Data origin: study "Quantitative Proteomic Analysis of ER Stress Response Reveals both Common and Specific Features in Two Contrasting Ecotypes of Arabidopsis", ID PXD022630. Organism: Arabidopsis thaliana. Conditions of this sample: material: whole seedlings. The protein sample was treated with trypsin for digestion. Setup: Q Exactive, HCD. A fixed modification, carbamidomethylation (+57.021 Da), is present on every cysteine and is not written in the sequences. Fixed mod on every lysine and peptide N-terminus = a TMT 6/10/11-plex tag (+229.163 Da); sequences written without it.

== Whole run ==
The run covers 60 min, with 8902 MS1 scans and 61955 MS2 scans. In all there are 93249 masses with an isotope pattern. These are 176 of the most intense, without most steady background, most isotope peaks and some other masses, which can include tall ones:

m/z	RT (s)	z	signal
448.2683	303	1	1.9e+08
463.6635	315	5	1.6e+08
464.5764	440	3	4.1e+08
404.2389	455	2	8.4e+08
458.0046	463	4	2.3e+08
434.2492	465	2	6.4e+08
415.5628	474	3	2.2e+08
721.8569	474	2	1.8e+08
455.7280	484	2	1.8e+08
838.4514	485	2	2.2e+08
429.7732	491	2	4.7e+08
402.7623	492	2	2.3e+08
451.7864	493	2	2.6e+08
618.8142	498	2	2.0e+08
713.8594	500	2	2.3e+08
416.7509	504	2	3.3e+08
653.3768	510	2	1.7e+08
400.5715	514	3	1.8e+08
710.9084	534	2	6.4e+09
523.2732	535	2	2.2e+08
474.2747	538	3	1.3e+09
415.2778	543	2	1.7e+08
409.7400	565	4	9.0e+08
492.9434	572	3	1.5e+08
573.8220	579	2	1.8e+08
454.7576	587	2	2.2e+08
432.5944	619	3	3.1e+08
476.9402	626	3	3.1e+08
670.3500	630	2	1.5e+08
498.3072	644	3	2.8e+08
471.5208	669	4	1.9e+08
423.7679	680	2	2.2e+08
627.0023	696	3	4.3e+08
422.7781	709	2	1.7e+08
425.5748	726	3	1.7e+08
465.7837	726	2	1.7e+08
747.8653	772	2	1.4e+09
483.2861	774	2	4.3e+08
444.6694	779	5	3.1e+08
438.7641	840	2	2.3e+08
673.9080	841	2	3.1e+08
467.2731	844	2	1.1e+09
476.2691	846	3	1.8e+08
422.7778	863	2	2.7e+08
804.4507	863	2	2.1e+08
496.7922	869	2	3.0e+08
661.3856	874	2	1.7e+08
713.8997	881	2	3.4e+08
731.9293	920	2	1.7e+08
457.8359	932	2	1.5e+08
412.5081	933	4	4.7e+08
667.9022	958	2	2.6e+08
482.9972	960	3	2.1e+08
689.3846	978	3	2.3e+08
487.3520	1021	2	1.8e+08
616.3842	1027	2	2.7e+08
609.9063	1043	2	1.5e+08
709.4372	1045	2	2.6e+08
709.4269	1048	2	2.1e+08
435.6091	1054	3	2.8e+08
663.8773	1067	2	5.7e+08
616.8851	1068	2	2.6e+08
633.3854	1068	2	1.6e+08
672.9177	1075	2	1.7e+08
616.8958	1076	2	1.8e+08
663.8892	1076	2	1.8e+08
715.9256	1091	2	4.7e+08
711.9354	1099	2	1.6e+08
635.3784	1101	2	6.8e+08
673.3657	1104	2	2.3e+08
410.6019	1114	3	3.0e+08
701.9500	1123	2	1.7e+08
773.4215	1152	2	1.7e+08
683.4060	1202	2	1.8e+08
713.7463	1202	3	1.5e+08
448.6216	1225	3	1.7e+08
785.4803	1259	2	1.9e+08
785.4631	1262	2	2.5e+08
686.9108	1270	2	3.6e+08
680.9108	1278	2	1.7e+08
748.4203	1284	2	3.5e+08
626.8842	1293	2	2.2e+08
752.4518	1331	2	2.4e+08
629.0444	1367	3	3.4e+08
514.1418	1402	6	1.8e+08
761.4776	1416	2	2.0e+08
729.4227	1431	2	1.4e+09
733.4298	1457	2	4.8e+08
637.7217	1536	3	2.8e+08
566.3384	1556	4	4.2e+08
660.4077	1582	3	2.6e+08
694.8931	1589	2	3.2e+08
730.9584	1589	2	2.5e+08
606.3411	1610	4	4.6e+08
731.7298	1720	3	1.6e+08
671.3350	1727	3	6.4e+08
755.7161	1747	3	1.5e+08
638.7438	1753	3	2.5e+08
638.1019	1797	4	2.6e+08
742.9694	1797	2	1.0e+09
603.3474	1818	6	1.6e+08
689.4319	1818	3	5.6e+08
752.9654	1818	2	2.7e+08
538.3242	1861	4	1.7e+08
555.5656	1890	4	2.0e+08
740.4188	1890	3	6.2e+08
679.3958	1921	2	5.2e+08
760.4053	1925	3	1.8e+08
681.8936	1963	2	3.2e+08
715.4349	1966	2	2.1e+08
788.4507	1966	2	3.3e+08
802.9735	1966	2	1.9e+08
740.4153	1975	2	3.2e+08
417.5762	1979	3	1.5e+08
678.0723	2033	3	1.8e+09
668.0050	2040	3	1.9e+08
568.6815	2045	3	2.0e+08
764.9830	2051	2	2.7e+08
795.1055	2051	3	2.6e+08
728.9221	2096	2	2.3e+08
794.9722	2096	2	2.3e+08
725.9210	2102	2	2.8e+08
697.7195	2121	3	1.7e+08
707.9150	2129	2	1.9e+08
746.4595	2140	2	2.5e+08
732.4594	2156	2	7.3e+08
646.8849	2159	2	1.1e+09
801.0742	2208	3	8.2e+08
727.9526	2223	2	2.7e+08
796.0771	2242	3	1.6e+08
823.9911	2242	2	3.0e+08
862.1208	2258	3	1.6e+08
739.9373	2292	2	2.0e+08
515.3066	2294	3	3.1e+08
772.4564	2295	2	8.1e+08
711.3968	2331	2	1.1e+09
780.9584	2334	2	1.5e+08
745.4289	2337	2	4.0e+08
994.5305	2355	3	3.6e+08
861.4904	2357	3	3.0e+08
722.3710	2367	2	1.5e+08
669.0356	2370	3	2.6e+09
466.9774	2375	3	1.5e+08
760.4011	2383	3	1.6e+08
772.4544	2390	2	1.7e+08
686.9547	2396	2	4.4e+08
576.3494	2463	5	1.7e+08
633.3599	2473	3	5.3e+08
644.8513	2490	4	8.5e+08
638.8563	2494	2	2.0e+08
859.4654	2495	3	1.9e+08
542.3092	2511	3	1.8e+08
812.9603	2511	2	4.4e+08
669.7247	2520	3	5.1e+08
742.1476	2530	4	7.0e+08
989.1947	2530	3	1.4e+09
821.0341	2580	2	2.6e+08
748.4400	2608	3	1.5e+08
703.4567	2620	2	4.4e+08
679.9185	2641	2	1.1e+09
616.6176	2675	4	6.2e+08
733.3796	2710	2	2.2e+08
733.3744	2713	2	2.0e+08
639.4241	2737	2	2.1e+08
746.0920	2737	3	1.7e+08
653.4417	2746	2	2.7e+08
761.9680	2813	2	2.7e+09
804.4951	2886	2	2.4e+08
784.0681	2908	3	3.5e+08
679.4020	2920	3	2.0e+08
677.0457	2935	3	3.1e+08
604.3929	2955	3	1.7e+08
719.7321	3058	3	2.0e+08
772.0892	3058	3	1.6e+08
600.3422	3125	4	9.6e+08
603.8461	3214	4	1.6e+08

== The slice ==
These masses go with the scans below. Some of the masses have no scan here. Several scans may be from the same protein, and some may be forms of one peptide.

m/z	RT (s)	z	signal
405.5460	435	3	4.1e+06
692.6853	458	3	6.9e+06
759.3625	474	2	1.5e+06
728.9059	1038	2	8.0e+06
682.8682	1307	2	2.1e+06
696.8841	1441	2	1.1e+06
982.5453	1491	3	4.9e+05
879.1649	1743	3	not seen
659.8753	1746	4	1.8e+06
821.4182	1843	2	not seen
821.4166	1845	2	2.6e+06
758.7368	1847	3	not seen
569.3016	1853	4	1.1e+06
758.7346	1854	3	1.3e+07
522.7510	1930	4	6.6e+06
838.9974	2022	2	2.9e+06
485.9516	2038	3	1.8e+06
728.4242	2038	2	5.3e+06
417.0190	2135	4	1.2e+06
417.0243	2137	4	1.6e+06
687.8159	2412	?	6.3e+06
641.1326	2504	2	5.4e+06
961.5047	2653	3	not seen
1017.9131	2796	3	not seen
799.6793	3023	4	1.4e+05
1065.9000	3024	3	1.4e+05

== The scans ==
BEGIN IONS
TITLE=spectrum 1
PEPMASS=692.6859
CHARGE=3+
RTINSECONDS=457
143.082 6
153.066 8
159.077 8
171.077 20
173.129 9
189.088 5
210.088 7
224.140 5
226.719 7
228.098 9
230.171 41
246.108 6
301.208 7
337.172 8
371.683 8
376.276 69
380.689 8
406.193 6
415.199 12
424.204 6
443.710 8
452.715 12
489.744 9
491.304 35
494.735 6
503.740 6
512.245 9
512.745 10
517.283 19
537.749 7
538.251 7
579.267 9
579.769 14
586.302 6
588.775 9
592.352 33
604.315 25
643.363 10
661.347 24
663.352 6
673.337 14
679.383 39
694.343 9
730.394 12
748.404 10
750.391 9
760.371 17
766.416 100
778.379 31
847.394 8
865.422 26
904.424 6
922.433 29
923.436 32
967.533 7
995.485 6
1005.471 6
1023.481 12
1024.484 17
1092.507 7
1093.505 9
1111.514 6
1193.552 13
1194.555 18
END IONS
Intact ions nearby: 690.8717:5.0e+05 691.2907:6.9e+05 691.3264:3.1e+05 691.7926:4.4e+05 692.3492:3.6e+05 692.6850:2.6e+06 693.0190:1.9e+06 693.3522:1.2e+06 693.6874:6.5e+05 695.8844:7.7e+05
Hits:
1) ASESSSSGTSTVSSTDK (probable, 90%)
What each peak is: 159.077: int GT | 171.077: int TS-H2O | 189.088: int TS | 228.098: int SGT-H2O | 230.171: whole tag | 246.108: int SGT | 301.208: b1 | 376.276: y1 | 491.304: y2 | 517.283: b3 | 586.302: b4-H2O | 592.352: y3 | 604.315: b4 | 673.337: b5-H2O | 679.383: y4 | 748.404: y5-H2O | 750.391: a6 | 760.371: b6-H2O | 766.416: y5 | 778.379: b6 | 847.394: b7-H2O | 904.424: b8-H2O | 922.433: b8 | 923.436: b8 M+1 | 995.485: a9 | 1005.471: b9-H2O | 1023.481: b9 | 1092.507: b10-H2O | 1093.505: b10-H2O M+1 | 1193.552: b11-H2O | 1194.555: b11-H2O M+1

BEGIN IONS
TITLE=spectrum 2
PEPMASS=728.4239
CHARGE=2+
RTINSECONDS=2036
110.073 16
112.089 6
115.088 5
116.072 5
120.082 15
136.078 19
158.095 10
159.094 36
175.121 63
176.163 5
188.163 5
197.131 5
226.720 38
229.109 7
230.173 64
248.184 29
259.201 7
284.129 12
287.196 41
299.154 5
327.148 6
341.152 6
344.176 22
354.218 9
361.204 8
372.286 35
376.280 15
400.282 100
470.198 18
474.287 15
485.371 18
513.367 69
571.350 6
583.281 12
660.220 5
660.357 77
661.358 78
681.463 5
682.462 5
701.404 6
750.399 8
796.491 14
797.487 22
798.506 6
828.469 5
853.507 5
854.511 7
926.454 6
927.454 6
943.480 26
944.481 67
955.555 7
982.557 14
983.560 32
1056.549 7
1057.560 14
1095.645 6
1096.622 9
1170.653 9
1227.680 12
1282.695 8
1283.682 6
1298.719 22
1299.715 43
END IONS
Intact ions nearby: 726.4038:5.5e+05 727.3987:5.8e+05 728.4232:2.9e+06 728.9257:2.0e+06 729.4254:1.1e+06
Hits:
1) GLIPADGEIWR (secure, 99%)
What each peak is: 112.089: imm R-NH3 | 158.095: y1-NH3 | 159.094: imm W | 175.121: y1 | 230.173: whole tag | 259.201: a1 | 284.129: int PAD | 287.196: b1 | 341.152: int PADG | 344.176: y2-NH3 | 361.204: y2 | 372.286: a2 | 400.282: b2 | 470.198: int PADGE | 474.287: y3 | 485.371: a3 | 513.367: b3 | 583.281: int PADGEI | 660.357: y5 | 681.463: b5 | 796.491: b6 | 853.507: b7 | 926.454: y8-NH3 | 927.454: y8-NH3 M+1 | 943.480: y8 | 982.557: b8 | 1095.645: b9

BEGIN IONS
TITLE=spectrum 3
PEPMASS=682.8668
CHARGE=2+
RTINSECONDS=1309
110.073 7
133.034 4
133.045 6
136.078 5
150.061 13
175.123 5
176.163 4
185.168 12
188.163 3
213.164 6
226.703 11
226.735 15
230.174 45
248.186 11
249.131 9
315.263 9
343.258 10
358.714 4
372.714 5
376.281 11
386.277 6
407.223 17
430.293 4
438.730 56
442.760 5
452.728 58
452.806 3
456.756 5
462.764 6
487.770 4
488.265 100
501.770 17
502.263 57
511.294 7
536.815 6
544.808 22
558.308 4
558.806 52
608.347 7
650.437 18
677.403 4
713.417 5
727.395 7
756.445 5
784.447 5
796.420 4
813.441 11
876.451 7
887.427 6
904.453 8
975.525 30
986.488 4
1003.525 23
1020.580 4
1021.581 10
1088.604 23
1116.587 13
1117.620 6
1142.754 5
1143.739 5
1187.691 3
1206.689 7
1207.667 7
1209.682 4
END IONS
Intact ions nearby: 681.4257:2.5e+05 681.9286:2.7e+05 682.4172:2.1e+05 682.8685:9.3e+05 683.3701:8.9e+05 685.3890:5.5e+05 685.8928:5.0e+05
Hits: not identified

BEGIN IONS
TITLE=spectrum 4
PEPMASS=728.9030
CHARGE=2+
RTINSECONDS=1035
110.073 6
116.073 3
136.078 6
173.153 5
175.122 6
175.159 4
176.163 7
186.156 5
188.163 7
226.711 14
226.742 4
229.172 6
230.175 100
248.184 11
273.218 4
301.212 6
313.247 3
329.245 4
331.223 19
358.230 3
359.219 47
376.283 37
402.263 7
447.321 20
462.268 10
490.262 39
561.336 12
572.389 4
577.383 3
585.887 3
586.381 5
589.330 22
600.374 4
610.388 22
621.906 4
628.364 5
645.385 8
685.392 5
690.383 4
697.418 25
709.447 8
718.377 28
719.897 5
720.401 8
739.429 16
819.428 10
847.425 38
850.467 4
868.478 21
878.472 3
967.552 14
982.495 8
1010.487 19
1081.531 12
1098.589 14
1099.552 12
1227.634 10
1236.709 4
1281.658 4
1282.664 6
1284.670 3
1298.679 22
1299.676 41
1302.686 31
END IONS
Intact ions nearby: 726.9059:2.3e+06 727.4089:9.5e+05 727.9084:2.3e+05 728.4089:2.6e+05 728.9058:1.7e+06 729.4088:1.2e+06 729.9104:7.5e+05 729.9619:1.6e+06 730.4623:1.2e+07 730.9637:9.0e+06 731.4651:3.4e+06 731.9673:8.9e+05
Hits:
1) EMVEEYAK (secure, 99%)
What each peak is: 136.078: imm Y | 230.175: whole tag | 331.223: a1 | 359.219: b1 | 376.283: y1 | 447.321: y2 | 462.268: a2 | 490.262: b2 | 561.336: a3 | 589.330: b3 | 610.388: y3 | 690.383: a4 | 718.377: b4 | 719.897: prec-H2O++ | 720.401: prec-H2O++ M+1 | 739.429: y4 | 819.428: a5 | 847.425: b5 | 850.467: y5-H2O | 868.478: y5 | 967.552: y6 | 982.495: a6 | 1010.487: b6 | 1081.531: b7 | 1098.589: y7

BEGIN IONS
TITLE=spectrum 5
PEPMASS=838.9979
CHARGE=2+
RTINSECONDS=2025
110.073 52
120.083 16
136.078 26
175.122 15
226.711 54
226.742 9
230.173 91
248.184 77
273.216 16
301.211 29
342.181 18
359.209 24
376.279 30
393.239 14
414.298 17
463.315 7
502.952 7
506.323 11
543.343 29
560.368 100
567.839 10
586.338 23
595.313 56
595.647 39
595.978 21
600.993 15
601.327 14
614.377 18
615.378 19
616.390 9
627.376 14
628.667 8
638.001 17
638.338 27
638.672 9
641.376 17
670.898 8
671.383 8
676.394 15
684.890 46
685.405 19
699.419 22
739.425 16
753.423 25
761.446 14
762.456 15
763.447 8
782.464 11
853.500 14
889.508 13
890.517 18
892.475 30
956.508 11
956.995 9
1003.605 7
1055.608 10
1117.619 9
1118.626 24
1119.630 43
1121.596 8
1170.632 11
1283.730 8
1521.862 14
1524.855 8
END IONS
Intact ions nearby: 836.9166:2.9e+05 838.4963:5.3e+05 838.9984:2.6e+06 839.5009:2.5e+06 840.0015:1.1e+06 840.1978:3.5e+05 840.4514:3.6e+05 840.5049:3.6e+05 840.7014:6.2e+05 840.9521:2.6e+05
Hits:
1) ALEAFQLDPSK (secure, 99%)
What each peak is: 120.083: imm F | 230.173: whole tag | 273.216: a1 | 301.211: b1 | 376.279: y1 | 414.298: b2 | 463.315: y2 | 543.343: b3 | 560.368: y3 | 567.839: y8++ | 614.377: b4 | 761.446: b5 | 889.508: b6 | 1117.619: b8

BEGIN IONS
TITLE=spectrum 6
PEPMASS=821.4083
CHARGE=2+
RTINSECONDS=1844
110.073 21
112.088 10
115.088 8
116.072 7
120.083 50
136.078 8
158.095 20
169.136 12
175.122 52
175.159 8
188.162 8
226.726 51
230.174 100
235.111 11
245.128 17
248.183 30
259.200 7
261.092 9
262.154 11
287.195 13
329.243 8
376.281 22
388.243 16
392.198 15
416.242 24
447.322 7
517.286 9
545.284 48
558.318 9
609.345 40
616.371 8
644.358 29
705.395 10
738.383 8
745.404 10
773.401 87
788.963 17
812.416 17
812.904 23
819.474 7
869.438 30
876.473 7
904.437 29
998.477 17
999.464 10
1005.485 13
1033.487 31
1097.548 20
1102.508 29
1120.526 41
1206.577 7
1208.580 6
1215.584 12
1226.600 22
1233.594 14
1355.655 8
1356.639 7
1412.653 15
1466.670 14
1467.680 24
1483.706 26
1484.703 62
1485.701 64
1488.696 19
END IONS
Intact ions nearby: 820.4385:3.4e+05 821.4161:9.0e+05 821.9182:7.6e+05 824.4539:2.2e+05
Hits:
1) GEEVEMESLFSR (secure, 99%)
What each peak is: 112.088: imm R-NH3 | 120.083: imm F | 158.095: y1-NH3 | 175.122: y1 | 230.174: whole tag | 235.111: int FS | 245.128: y2-NH3 | 259.200: a1 | 261.092: int EM | 262.154: y2 | 287.195: b1 | 388.243: a2 | 392.198: y3-NH3 | 416.242: b2 | 517.286: a3 | 545.284: b3 | 609.345: y5 | 644.358: b4 | 738.383: y6 | 745.404: a5 | 773.401: b5 | 812.416: prec-H2O++ | 812.904: prec-NH3++ | 869.438: y7 | 904.437: b6 | 998.477: y8 | 999.464: y8 M+1 | 1005.485: a7 | 1033.487: b7 | 1097.548: y9 | 1102.508: b8-H2O | 1120.526: b8 | 1208.580: y10-H2O | 1215.584: b9-H2O | 1226.600: y10 | 1233.594: b9 | 1355.655: y11 | 1356.639: y11 M+1 | 1467.680: b11

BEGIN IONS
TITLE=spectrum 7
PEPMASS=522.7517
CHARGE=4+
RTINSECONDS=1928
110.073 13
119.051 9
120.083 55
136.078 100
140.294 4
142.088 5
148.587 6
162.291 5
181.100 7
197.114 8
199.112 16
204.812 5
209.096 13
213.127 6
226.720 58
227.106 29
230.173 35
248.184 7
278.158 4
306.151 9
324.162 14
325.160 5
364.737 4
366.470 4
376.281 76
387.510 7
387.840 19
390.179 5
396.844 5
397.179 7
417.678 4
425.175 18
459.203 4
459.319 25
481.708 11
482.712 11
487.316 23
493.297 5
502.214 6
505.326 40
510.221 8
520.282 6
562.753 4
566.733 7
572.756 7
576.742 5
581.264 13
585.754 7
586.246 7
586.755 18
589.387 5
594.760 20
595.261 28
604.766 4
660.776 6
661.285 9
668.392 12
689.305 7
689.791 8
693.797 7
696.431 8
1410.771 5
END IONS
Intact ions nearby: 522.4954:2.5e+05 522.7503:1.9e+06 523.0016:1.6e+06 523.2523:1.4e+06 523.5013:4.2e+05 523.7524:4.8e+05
Hits: unknown

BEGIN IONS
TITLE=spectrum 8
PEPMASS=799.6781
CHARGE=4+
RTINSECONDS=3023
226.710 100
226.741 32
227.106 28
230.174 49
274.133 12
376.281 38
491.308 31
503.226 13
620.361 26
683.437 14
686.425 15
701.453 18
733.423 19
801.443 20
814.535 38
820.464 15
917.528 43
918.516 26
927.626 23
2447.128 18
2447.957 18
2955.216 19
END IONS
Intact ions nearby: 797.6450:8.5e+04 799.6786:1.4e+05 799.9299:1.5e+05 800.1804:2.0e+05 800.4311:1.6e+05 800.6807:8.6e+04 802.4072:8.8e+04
Hits:
1) TLLGSLIM[Oxidation]PEVPFSGNTM[Oxidation]EPSLEDK (probable, 90%)
What each peak is: 227.106: int PE | 230.174: whole tag | 376.281: y1 | 491.308: y2 | 503.226: int PFSGN | 620.361: y3 | 683.437: b5-H2O | 701.453: b5 | 733.423: y4 | 814.535: b6 | 820.464: y5 | 917.528: y6 | 918.516: y6 M+1 | 927.626: b7

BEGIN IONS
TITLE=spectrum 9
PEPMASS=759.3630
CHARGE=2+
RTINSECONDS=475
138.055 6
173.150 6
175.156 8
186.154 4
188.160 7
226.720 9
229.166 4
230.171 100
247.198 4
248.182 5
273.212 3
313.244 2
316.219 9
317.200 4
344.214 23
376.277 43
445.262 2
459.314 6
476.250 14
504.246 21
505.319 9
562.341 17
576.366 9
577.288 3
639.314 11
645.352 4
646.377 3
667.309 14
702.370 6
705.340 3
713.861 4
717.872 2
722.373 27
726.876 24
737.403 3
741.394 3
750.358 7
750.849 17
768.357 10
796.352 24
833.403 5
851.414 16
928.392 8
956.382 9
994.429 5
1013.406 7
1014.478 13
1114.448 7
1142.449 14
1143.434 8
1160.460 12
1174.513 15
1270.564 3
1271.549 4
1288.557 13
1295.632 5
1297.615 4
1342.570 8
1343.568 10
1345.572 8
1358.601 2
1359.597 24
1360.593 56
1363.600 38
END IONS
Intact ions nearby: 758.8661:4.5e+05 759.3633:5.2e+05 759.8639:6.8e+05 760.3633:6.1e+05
Hits:
1) NCYECGEK (probable, 90%)
What each peak is: 230.171: whole tag | 316.219: a1 | 344.214: b1 | 376.277: y1 | 476.250: a2 | 504.246: b2 | 505.319: y2 | 562.341: y3 | 639.314: a3 | 667.309: b3 | 705.340: y4-NH3 | 722.373: y4 | 750.358: prec-H2O++ | 750.849: prec-NH3++ | 768.357: a4 | 796.352: b4 | 833.403: y5-H2O | 851.414: y5 | 928.392: a5 | 956.382: b5 | 1013.406: b6 | 1014.478: y6 | 1114.448: a7 | 1142.449: b7 | 1143.434: b7 M+1 | 1174.513: y7

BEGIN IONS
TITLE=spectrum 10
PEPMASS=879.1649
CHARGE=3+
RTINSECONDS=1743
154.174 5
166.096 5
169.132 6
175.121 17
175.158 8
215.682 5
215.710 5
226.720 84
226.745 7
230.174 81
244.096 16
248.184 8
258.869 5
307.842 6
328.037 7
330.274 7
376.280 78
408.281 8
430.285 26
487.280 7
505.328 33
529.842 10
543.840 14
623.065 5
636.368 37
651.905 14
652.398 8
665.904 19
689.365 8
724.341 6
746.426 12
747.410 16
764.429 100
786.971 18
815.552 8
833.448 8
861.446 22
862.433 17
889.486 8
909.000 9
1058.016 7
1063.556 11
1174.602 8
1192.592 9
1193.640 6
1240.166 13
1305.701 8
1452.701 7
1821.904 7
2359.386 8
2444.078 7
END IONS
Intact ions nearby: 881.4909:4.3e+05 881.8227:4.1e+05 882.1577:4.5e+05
Hits:
1) EVKPSSPFLESSSLSGDAALR (secure, 99%)
What each peak is: 175.121: y1 | 230.174: whole tag | 244.096: int GDA | 408.281: b3++ | 430.285: y4 | 543.840: b6++ | 665.904: b8++ | 689.365: y7 | 786.971: b10++ | 815.552: b3 | 862.433: y17++ | 889.486: y9 | 909.000: b13-NH3++ | 1063.556: y11 | 1192.592: y12 | 1305.701: y13

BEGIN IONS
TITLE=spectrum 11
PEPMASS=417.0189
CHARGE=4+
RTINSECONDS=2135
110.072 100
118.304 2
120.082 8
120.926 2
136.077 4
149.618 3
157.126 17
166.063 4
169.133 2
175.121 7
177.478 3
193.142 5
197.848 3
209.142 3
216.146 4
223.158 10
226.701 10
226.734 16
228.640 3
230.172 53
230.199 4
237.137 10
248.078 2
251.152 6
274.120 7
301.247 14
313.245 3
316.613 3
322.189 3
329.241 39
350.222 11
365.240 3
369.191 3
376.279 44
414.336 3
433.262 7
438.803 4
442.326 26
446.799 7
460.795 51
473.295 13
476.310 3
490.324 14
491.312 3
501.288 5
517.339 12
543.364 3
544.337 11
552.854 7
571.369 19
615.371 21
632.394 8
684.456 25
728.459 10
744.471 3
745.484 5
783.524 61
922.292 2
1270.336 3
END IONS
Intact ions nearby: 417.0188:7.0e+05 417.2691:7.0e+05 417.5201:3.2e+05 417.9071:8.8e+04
Hits:
1) VLELVHIAANK (secure, 99%)
What each peak is: 110.072: imm H | 209.142: int VH-CO | 223.158: int HI-CO | 230.172: whole tag | 237.137: int VH | 251.152: int HI | 301.247: a1 | 322.189: int HIA | 329.241: b1 | 350.222: int LVH | 376.279: y1 | 414.336: a2 | 433.262: y6-NH3++ | 442.326: b2 | 460.795: b6++ | 473.295: y2-NH3 | 490.324: y2 | 491.312: y7++ | 517.339: b7++ | 544.337: y3-NH3 | 552.854: b8++ | 571.369: b3 | 615.371: y4-NH3 | 632.394: y4 | 684.456: b4 | 728.459: y5-NH3 | 745.484: y5 | 783.524: b5

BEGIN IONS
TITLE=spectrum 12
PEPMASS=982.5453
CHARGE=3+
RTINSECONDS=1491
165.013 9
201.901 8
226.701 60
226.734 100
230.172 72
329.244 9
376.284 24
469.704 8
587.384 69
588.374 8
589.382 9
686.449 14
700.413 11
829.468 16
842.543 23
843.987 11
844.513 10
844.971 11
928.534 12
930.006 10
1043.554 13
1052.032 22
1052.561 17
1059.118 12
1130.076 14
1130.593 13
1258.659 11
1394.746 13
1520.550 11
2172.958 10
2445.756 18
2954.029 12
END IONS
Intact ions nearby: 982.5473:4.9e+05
Hits:
1) VEEIEVNTDNKEEDGVVPNK isolated at M+1 (probable, 95%)
What each peak is: 230.172: whole tag | 329.244: b1 | 376.284: y1 | 587.384: y3 | 686.449: y4 | 700.413: b4 | 829.468: b5 | 842.543: y6 | 843.987: y11++ | 928.534: b6 | 930.006: b12++ | 1052.032: b14++ | 1130.076: b16++ | 1130.593: b16++ M+1 | 1258.659: b9

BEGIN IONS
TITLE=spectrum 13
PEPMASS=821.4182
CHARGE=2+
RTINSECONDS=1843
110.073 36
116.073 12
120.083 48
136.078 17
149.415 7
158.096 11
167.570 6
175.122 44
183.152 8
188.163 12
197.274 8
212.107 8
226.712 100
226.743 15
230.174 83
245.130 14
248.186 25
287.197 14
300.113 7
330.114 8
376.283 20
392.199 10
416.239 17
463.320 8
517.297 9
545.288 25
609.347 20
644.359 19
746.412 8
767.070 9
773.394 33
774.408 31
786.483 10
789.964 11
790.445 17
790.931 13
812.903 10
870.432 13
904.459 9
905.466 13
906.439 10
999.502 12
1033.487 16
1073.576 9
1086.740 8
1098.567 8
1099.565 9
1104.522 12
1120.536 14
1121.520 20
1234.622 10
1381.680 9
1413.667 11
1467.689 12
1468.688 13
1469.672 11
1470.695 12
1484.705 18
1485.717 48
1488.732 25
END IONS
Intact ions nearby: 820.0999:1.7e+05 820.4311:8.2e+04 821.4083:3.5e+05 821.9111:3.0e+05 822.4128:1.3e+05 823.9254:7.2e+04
The same precursor as scan 6 and at about the same time. The peaks in common include that scan's b3, b4, b5, b7, b8, b11, y1 and y5.
Hits:
1) GEEVEMESLFSR (secure, 99%)
What each peak is: 120.083: imm F | 158.096: y1-NH3 | 175.122: y1 | 230.174: whole tag | 245.130: y2-NH3 | 287.197: b1 | 392.199: y3-NH3 | 416.239: b2 | 517.297: a3 | 545.288: b3 | 609.347: y5 | 644.359: b4 | 773.394: b5 | 774.408: b5 M+1 | 812.903: prec-NH3++ | 904.459: b6 | 1033.487: b7 | 1120.536: b8 | 1467.689: b11 | 1468.688: b11 M+1 | 1469.672: b11 M+2 | 1470.695: b11 M+3

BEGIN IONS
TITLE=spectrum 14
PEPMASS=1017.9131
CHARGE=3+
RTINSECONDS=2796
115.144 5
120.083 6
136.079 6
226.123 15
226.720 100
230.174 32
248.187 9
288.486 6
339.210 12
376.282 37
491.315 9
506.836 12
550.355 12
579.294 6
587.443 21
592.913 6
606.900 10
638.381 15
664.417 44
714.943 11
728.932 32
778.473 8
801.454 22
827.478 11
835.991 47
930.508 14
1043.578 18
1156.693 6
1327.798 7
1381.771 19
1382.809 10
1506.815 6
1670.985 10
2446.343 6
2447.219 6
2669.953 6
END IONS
Hits:
1) KPTLNSLDEVDPQLLEYFDK (secure, 99%)
What each peak is: 120.083: imm F | 136.079: imm Y | 226.123: int PQ | 230.174: whole tag | 339.210: int PQL | 376.282: y1 | 491.315: y2 | 506.836: b5++ | 550.355: b6++ | 587.443: b1 | 606.900: b7++ | 638.381: y3 | 664.417: b8++ | 728.932: b9++ | 778.473: b10++ | 801.454: y4 | 827.478: b11-NH3++ | 835.991: b11++ | 930.508: y5 | 1043.578: y6 | 1156.693: y7 | 1327.798: b8 | 1381.771: y9 | 1670.985: b11 | 2447.219: y19-H2O

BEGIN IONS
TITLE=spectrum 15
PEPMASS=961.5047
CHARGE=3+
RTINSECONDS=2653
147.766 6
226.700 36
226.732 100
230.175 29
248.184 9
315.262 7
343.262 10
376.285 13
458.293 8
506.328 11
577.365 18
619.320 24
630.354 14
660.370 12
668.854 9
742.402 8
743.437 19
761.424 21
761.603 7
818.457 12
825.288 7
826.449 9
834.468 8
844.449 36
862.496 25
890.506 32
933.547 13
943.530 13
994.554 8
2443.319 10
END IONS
Hits: no confident match

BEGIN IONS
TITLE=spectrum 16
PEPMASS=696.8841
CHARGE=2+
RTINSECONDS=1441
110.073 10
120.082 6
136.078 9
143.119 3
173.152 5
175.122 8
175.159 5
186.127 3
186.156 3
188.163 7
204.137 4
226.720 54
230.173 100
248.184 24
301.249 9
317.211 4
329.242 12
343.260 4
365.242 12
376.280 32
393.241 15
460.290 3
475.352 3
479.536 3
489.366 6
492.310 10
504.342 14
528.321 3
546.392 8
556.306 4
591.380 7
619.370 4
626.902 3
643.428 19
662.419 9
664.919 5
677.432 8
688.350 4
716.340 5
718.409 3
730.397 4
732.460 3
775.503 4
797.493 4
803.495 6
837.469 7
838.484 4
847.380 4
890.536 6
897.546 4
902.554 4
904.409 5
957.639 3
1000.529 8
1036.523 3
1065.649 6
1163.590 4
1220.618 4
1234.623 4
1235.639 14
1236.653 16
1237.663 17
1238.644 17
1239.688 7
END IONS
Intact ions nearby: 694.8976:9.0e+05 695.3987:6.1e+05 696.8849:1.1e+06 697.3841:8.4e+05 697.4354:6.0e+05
Hits:
1) YYCMGLK (secure, 99%)
What each peak is: 136.078: imm Y | 230.173: whole tag | 365.242: a1 | 376.280: y1 | 393.241: b1 | 489.366: y2 | 546.392: y3 | 556.306: b2 | 677.432: y4 | 716.340: b3 | 837.469: y5 | 838.484: y5 M+1 | 847.380: b4 | 904.409: b5 | 1000.529: y6

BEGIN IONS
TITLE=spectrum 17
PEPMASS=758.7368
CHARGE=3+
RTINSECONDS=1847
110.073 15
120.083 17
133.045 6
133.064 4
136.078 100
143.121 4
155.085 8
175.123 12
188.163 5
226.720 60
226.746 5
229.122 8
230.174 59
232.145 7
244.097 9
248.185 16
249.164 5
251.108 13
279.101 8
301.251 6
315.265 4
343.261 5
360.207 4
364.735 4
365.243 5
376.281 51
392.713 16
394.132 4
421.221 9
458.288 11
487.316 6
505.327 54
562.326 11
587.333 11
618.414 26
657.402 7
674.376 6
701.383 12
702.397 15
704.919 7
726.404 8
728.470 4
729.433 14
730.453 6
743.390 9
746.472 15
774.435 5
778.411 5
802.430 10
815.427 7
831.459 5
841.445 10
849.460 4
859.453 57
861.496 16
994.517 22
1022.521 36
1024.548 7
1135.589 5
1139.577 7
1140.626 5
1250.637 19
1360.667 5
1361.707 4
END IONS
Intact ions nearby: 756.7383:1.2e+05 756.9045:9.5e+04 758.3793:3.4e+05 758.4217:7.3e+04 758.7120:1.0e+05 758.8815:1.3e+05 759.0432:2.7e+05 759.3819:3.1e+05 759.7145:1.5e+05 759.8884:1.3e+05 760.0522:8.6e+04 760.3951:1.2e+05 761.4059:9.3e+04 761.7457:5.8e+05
Hits:
1) LDENTGYIDYDQLEK (secure, 99%)
What each peak is: 136.078: imm Y | 229.122: int ID | 230.174: whole tag | 244.097: int EN | 251.108: int DY-CO | 279.101: int DY | 315.265: a1 | 343.261: b1 | 364.735: y4-H2O++ | 376.281: y1 | 394.132: int DYD | 458.288: b2 | 487.316: y2-H2O | 505.327: y2 | 587.333: b3 | 618.414: y3 | 701.383: b4 | 728.470: y4-H2O | 729.433: y4-NH3 | 746.472: y4 | 774.435: a5 | 778.411: y11-H2O++ | 802.430: b5 | 831.459: a6 | 841.445: b6-H2O | 859.453: b6 | 861.496: y5 | 994.517: a7 | 1022.521: b7 | 1024.548: y6 | 1135.589: b8 | 1139.577: y7 | 1250.637: b9

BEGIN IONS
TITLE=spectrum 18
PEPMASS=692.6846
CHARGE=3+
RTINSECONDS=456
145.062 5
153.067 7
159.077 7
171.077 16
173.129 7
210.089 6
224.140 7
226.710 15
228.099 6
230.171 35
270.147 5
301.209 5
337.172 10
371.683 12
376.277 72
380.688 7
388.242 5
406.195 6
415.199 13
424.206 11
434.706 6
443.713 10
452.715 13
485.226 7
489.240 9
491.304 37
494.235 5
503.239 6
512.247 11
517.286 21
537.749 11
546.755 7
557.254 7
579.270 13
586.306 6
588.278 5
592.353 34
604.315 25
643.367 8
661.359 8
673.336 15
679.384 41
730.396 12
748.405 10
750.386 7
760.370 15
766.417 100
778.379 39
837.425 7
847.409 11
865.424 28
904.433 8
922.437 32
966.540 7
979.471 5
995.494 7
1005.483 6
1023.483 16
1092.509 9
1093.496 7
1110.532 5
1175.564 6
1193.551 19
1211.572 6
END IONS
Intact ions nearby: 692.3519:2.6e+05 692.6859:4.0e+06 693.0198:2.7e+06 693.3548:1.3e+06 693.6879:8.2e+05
The same precursor as scan 1 and at about the same time. The peaks in common include scan 1's b6, b8, b9, y1, y2, y3, y4 and y5.
Hits:
1) ASESSSSGTSTVSSTDK (probable, 90%)
What each peak is: 145.062: int SG | 159.077: int GT | 230.171: whole tag | 301.209: b1 | 376.277: y1 | 388.242: b2 | 491.304: y2 | 517.286: b3 | 586.306: b4-H2O | 592.353: y3 | 604.315: b4 | 673.336: b5-H2O | 679.384: y4 | 748.405: y5-H2O | 750.386: a6 | 760.370: b6-H2O | 766.417: y5 | 778.379: b6 | 837.425: a7 | 847.409: b7-H2O | 865.424: b7 | 904.433: b8-H2O | 922.437: b8 | 966.540: y7 | 995.494: a9 | 1005.483: b9-H2O | 1023.483: b9 | 1092.509: b10-H2O | 1093.496: b10-H2O M+1 | 1110.532: b10 | 1193.551: b11-H2O | 1211.572: b11

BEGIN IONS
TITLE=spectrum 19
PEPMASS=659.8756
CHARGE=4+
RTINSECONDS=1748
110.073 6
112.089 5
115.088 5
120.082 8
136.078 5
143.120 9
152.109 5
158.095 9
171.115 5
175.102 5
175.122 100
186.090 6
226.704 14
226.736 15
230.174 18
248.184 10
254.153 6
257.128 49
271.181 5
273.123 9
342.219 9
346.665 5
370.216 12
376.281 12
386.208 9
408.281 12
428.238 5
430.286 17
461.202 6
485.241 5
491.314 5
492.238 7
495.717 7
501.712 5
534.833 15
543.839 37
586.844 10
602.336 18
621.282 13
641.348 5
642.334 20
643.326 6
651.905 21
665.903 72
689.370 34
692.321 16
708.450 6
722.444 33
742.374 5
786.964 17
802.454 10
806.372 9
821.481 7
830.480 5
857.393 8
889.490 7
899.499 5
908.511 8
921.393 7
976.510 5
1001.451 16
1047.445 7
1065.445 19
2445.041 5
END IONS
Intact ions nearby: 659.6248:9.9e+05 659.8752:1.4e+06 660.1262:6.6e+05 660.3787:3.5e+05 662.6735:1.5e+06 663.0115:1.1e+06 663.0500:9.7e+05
Hits:
1) EVKPSSPFLESSSLSGDAALR isolated at M+1 (secure, 99%)
What each peak is: 112.089: imm R-NH3 | 120.082: imm F | 158.095: y1-NH3 | 175.122: y1 | 230.174: whole tag | 271.181: y2-NH3 | 342.219: y3-NH3 | 408.281: b3++ | 430.286: y4 | 491.314: b5-H2O++ | 534.833: b6-H2O++ | 543.839: b6++ | 602.336: y6 | 665.903: b8++ | 689.370: y7 | 722.444: b9++ | 786.964: b10++ | 802.454: y8 | 821.481: b11-H2O++ | 830.480: b11++ | 889.490: y9 | 908.511: b13-H2O++ | 976.510: y10

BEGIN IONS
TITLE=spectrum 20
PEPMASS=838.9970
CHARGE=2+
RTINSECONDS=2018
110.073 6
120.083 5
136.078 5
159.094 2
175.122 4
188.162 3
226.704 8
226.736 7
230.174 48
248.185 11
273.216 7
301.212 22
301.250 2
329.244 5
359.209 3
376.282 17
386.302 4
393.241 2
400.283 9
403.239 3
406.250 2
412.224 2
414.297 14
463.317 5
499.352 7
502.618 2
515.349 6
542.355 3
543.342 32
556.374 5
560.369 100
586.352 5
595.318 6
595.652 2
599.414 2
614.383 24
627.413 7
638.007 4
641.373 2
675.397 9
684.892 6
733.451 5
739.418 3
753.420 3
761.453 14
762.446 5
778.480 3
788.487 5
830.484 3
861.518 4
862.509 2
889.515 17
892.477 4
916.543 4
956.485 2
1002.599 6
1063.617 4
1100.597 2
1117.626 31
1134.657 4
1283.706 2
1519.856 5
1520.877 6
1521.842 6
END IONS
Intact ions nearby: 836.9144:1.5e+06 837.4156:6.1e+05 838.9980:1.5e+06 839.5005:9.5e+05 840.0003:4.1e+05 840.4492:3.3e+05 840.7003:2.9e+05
Same precursor as scan 5 and at about the same time. The peaks in common include scan 5's b3, b4, b5, b6, b8, y1, y2 and y3.
Hits:
1) ALEAFQLDPSK (secure, 99%)
What each peak is: 120.083: imm F | 230.174: whole tag | 273.216: a1 | 301.212: b1 | 376.282: y1 | 386.302: a2 | 414.297: b2 | 463.317: y2 | 515.349: a3 | 542.355: y3-H2O | 543.342: b3 | 560.369: y3 | 614.383: b4 | 675.397: y4 | 733.451: a5 | 761.453: b5 | 762.446: b5 M+1 | 788.487: y5 | 830.484: prec-NH3++ | 861.518: a6 | 862.509: a6 M+1 | 889.515: b6 | 916.543: y6 | 1002.599: b7 | 1063.617: y7 | 1100.597: b8-NH3 | 1117.626: b8 | 1134.657: y8 | 1283.706: b10-H2O

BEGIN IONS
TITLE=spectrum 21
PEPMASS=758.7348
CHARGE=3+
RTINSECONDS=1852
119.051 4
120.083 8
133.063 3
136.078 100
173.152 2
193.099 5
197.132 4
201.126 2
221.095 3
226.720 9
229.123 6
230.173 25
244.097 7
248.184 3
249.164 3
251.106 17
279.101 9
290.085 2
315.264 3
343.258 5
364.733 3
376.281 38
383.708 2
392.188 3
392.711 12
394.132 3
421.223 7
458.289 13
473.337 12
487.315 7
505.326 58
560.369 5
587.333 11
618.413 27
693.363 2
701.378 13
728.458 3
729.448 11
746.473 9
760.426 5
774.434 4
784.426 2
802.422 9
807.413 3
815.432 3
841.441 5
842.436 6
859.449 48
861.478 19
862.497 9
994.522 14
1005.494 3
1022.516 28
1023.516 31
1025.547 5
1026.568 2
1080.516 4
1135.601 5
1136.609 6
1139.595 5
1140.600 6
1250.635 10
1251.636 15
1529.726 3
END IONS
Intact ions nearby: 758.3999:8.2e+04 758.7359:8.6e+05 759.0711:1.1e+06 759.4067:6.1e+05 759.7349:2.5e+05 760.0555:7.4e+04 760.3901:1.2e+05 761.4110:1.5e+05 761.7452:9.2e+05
Same precursor as scan 17 and at about the same time. The peaks in common include that scan's b7, b8, b9, y1, y2, y3, y4 and y7.
Hits:
1) LDENTGYIDYDQLEK (secure, 99%)
What each peak is: 136.078: imm Y | 193.099: int GY-CO | 201.126: int ID-CO | 221.095: int GY | 229.123: int ID | 230.173: whole tag | 244.097: int EN | 251.106: int DY-CO | 279.101: int DY | 315.264: a1 | 343.258: b1 | 364.733: y4-H2O++ | 376.281: y1 | 392.188: int YID | 394.132: int DYD | 458.289: b2 | 487.315: y2-H2O | 505.326: y2 | 587.333: b3 | 618.413: y3 | 701.378: b4 | 728.458: y4-H2O | 729.448: y4-NH3 | 746.473: y4 | 774.434: a5 | 802.422: b5 | 841.441: b6-H2O | 859.449: b6 | 994.522: a7 | 1005.494: b7-NH3 | 1022.516: b7 | 1023.516: b7 M+1 | 1135.601: b8 | 1136.609: b8 M+1 | 1139.595: y7 | 1140.600: y7 M+1 | 1250.635: b9

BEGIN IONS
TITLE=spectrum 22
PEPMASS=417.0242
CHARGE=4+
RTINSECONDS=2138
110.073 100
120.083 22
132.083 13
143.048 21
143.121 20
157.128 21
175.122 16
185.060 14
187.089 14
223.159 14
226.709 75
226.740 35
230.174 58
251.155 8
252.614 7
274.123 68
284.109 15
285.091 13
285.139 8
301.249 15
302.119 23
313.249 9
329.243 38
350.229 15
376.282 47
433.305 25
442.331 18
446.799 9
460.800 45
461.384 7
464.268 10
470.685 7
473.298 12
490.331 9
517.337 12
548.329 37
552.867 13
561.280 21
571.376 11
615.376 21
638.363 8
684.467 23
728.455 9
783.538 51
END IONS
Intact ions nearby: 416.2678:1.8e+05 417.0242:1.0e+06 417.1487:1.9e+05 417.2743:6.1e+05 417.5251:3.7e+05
Same precursor as scan 11 and at about the same time. The peaks in common include scan 11's b3, b4, b5, b6++, b7++, b8++, y1 and y2.
Hits:
1) VLELVHIAANK (secure, 99%)
What each peak is: 110.073: imm H | 223.159: int HI-CO | 230.174: whole tag | 251.155: int HI | 301.249: a1 | 329.243: b1 | 350.229: int LVH | 376.282: y1 | 442.331: b2 | 460.800: b6++ | 473.298: y2-NH3 | 490.331: y2 | 517.337: b7++ | 552.867: b8++ | 571.376: b3 | 615.376: y4-NH3 | 684.467: b4 | 728.455: y5-NH3 | 783.538: b5

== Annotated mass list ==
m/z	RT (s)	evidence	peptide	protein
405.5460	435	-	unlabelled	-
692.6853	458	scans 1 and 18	ASESSSSGTSTVSSTDK	ABCI8
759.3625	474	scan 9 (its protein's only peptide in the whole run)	NCYECGEK	PHIP1 (rests on one peptide)
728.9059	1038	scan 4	EMVEEYAK	SHM2
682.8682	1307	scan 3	unlabelled	-
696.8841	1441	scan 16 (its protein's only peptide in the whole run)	YYCMGLK	Aminopeptidase (Q9LT83) (rests on one peptide)
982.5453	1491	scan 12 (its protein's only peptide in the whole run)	VEEIEVNTDNKEEDGVVPNK isolated at M+1	PHIP1 (rests on one peptide)
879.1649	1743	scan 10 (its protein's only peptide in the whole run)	EVKPSSPFLESSSLSGDAALR	AAE15 (A0A178V0U4) (rests on one peptide)
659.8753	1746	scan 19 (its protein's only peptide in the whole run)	EVKPSSPFLESSSLSGDAALR isolated at M+1	AAE15 (A0A178V0U4) (rests on one peptide)
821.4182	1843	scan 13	GEEVEMESLFSR	CYP97A3
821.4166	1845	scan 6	GEEVEMESLFSR	CYP97A3
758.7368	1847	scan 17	LDENTGYIDYDQLEK	SHM2
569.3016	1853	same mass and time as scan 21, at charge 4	LDENTGYIDYDQLEK	SHM2
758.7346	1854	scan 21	LDENTGYIDYDQLEK	SHM2
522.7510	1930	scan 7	unlabelled	-
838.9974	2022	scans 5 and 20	ALEAFQLDPSK	SHM2
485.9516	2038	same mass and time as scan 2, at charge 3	GLIPADGEIWR	CYP97A3
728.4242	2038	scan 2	GLIPADGEIWR	CYP97A3
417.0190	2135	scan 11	VLELVHIAANK	SHM2
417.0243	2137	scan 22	VLELVHIAANK	SHM2
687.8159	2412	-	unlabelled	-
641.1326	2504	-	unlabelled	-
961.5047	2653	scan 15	unlabelled	-
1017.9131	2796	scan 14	KPTLNSLDEVDPQLLEYFDK	ABCI8
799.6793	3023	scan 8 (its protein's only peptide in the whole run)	TLLGSLIM[Oxidation]PEVPFSGNTM[Oxidation]EPSLEDK	AT3g25550/MWL2_17 (Q9LSU9) (rests on one peptide)
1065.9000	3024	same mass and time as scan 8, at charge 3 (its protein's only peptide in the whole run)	TLLGSLIM[Oxidation]PEVPFSGNTM[Oxidation]EPSLEDK	AT3g25550/MWL2_17 (Q9LSU9) (rests on one peptide)

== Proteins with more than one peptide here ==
- Scans 1, 14 and 18: 2 peptides of Iron-sulfur cluster assembly SufBD family protein ABCI8, chloroplastic (ABCI8, Q9ZS97). These scans cover residues 64-80 and 168-187 of its 557 residues.
- Scans 2, 6 and 13: 2 peptides of Protein LUTEIN DEFICIENT 5, chloroplastic (CYP97A3, Q93VK5). These scans cover residues 188-198 and 238-249 of its 595 residues.
- Scans 4, 5, 11, 17, 20, 21 and 22: 4 peptides of Serine hydroxymethyltransferase 2, mitochondrial (SHM2, Q94C74). These scans cover residues 129-139, 203-217, 404-414 and 494-501 of its 517 residues.
- Scans 9 and 12: 2 peptides of Phragmoplastin interacting protein 1 (PHIP1, Q9M3B8). These scans cover residues 143-162 and 480-487 of its 597 residues.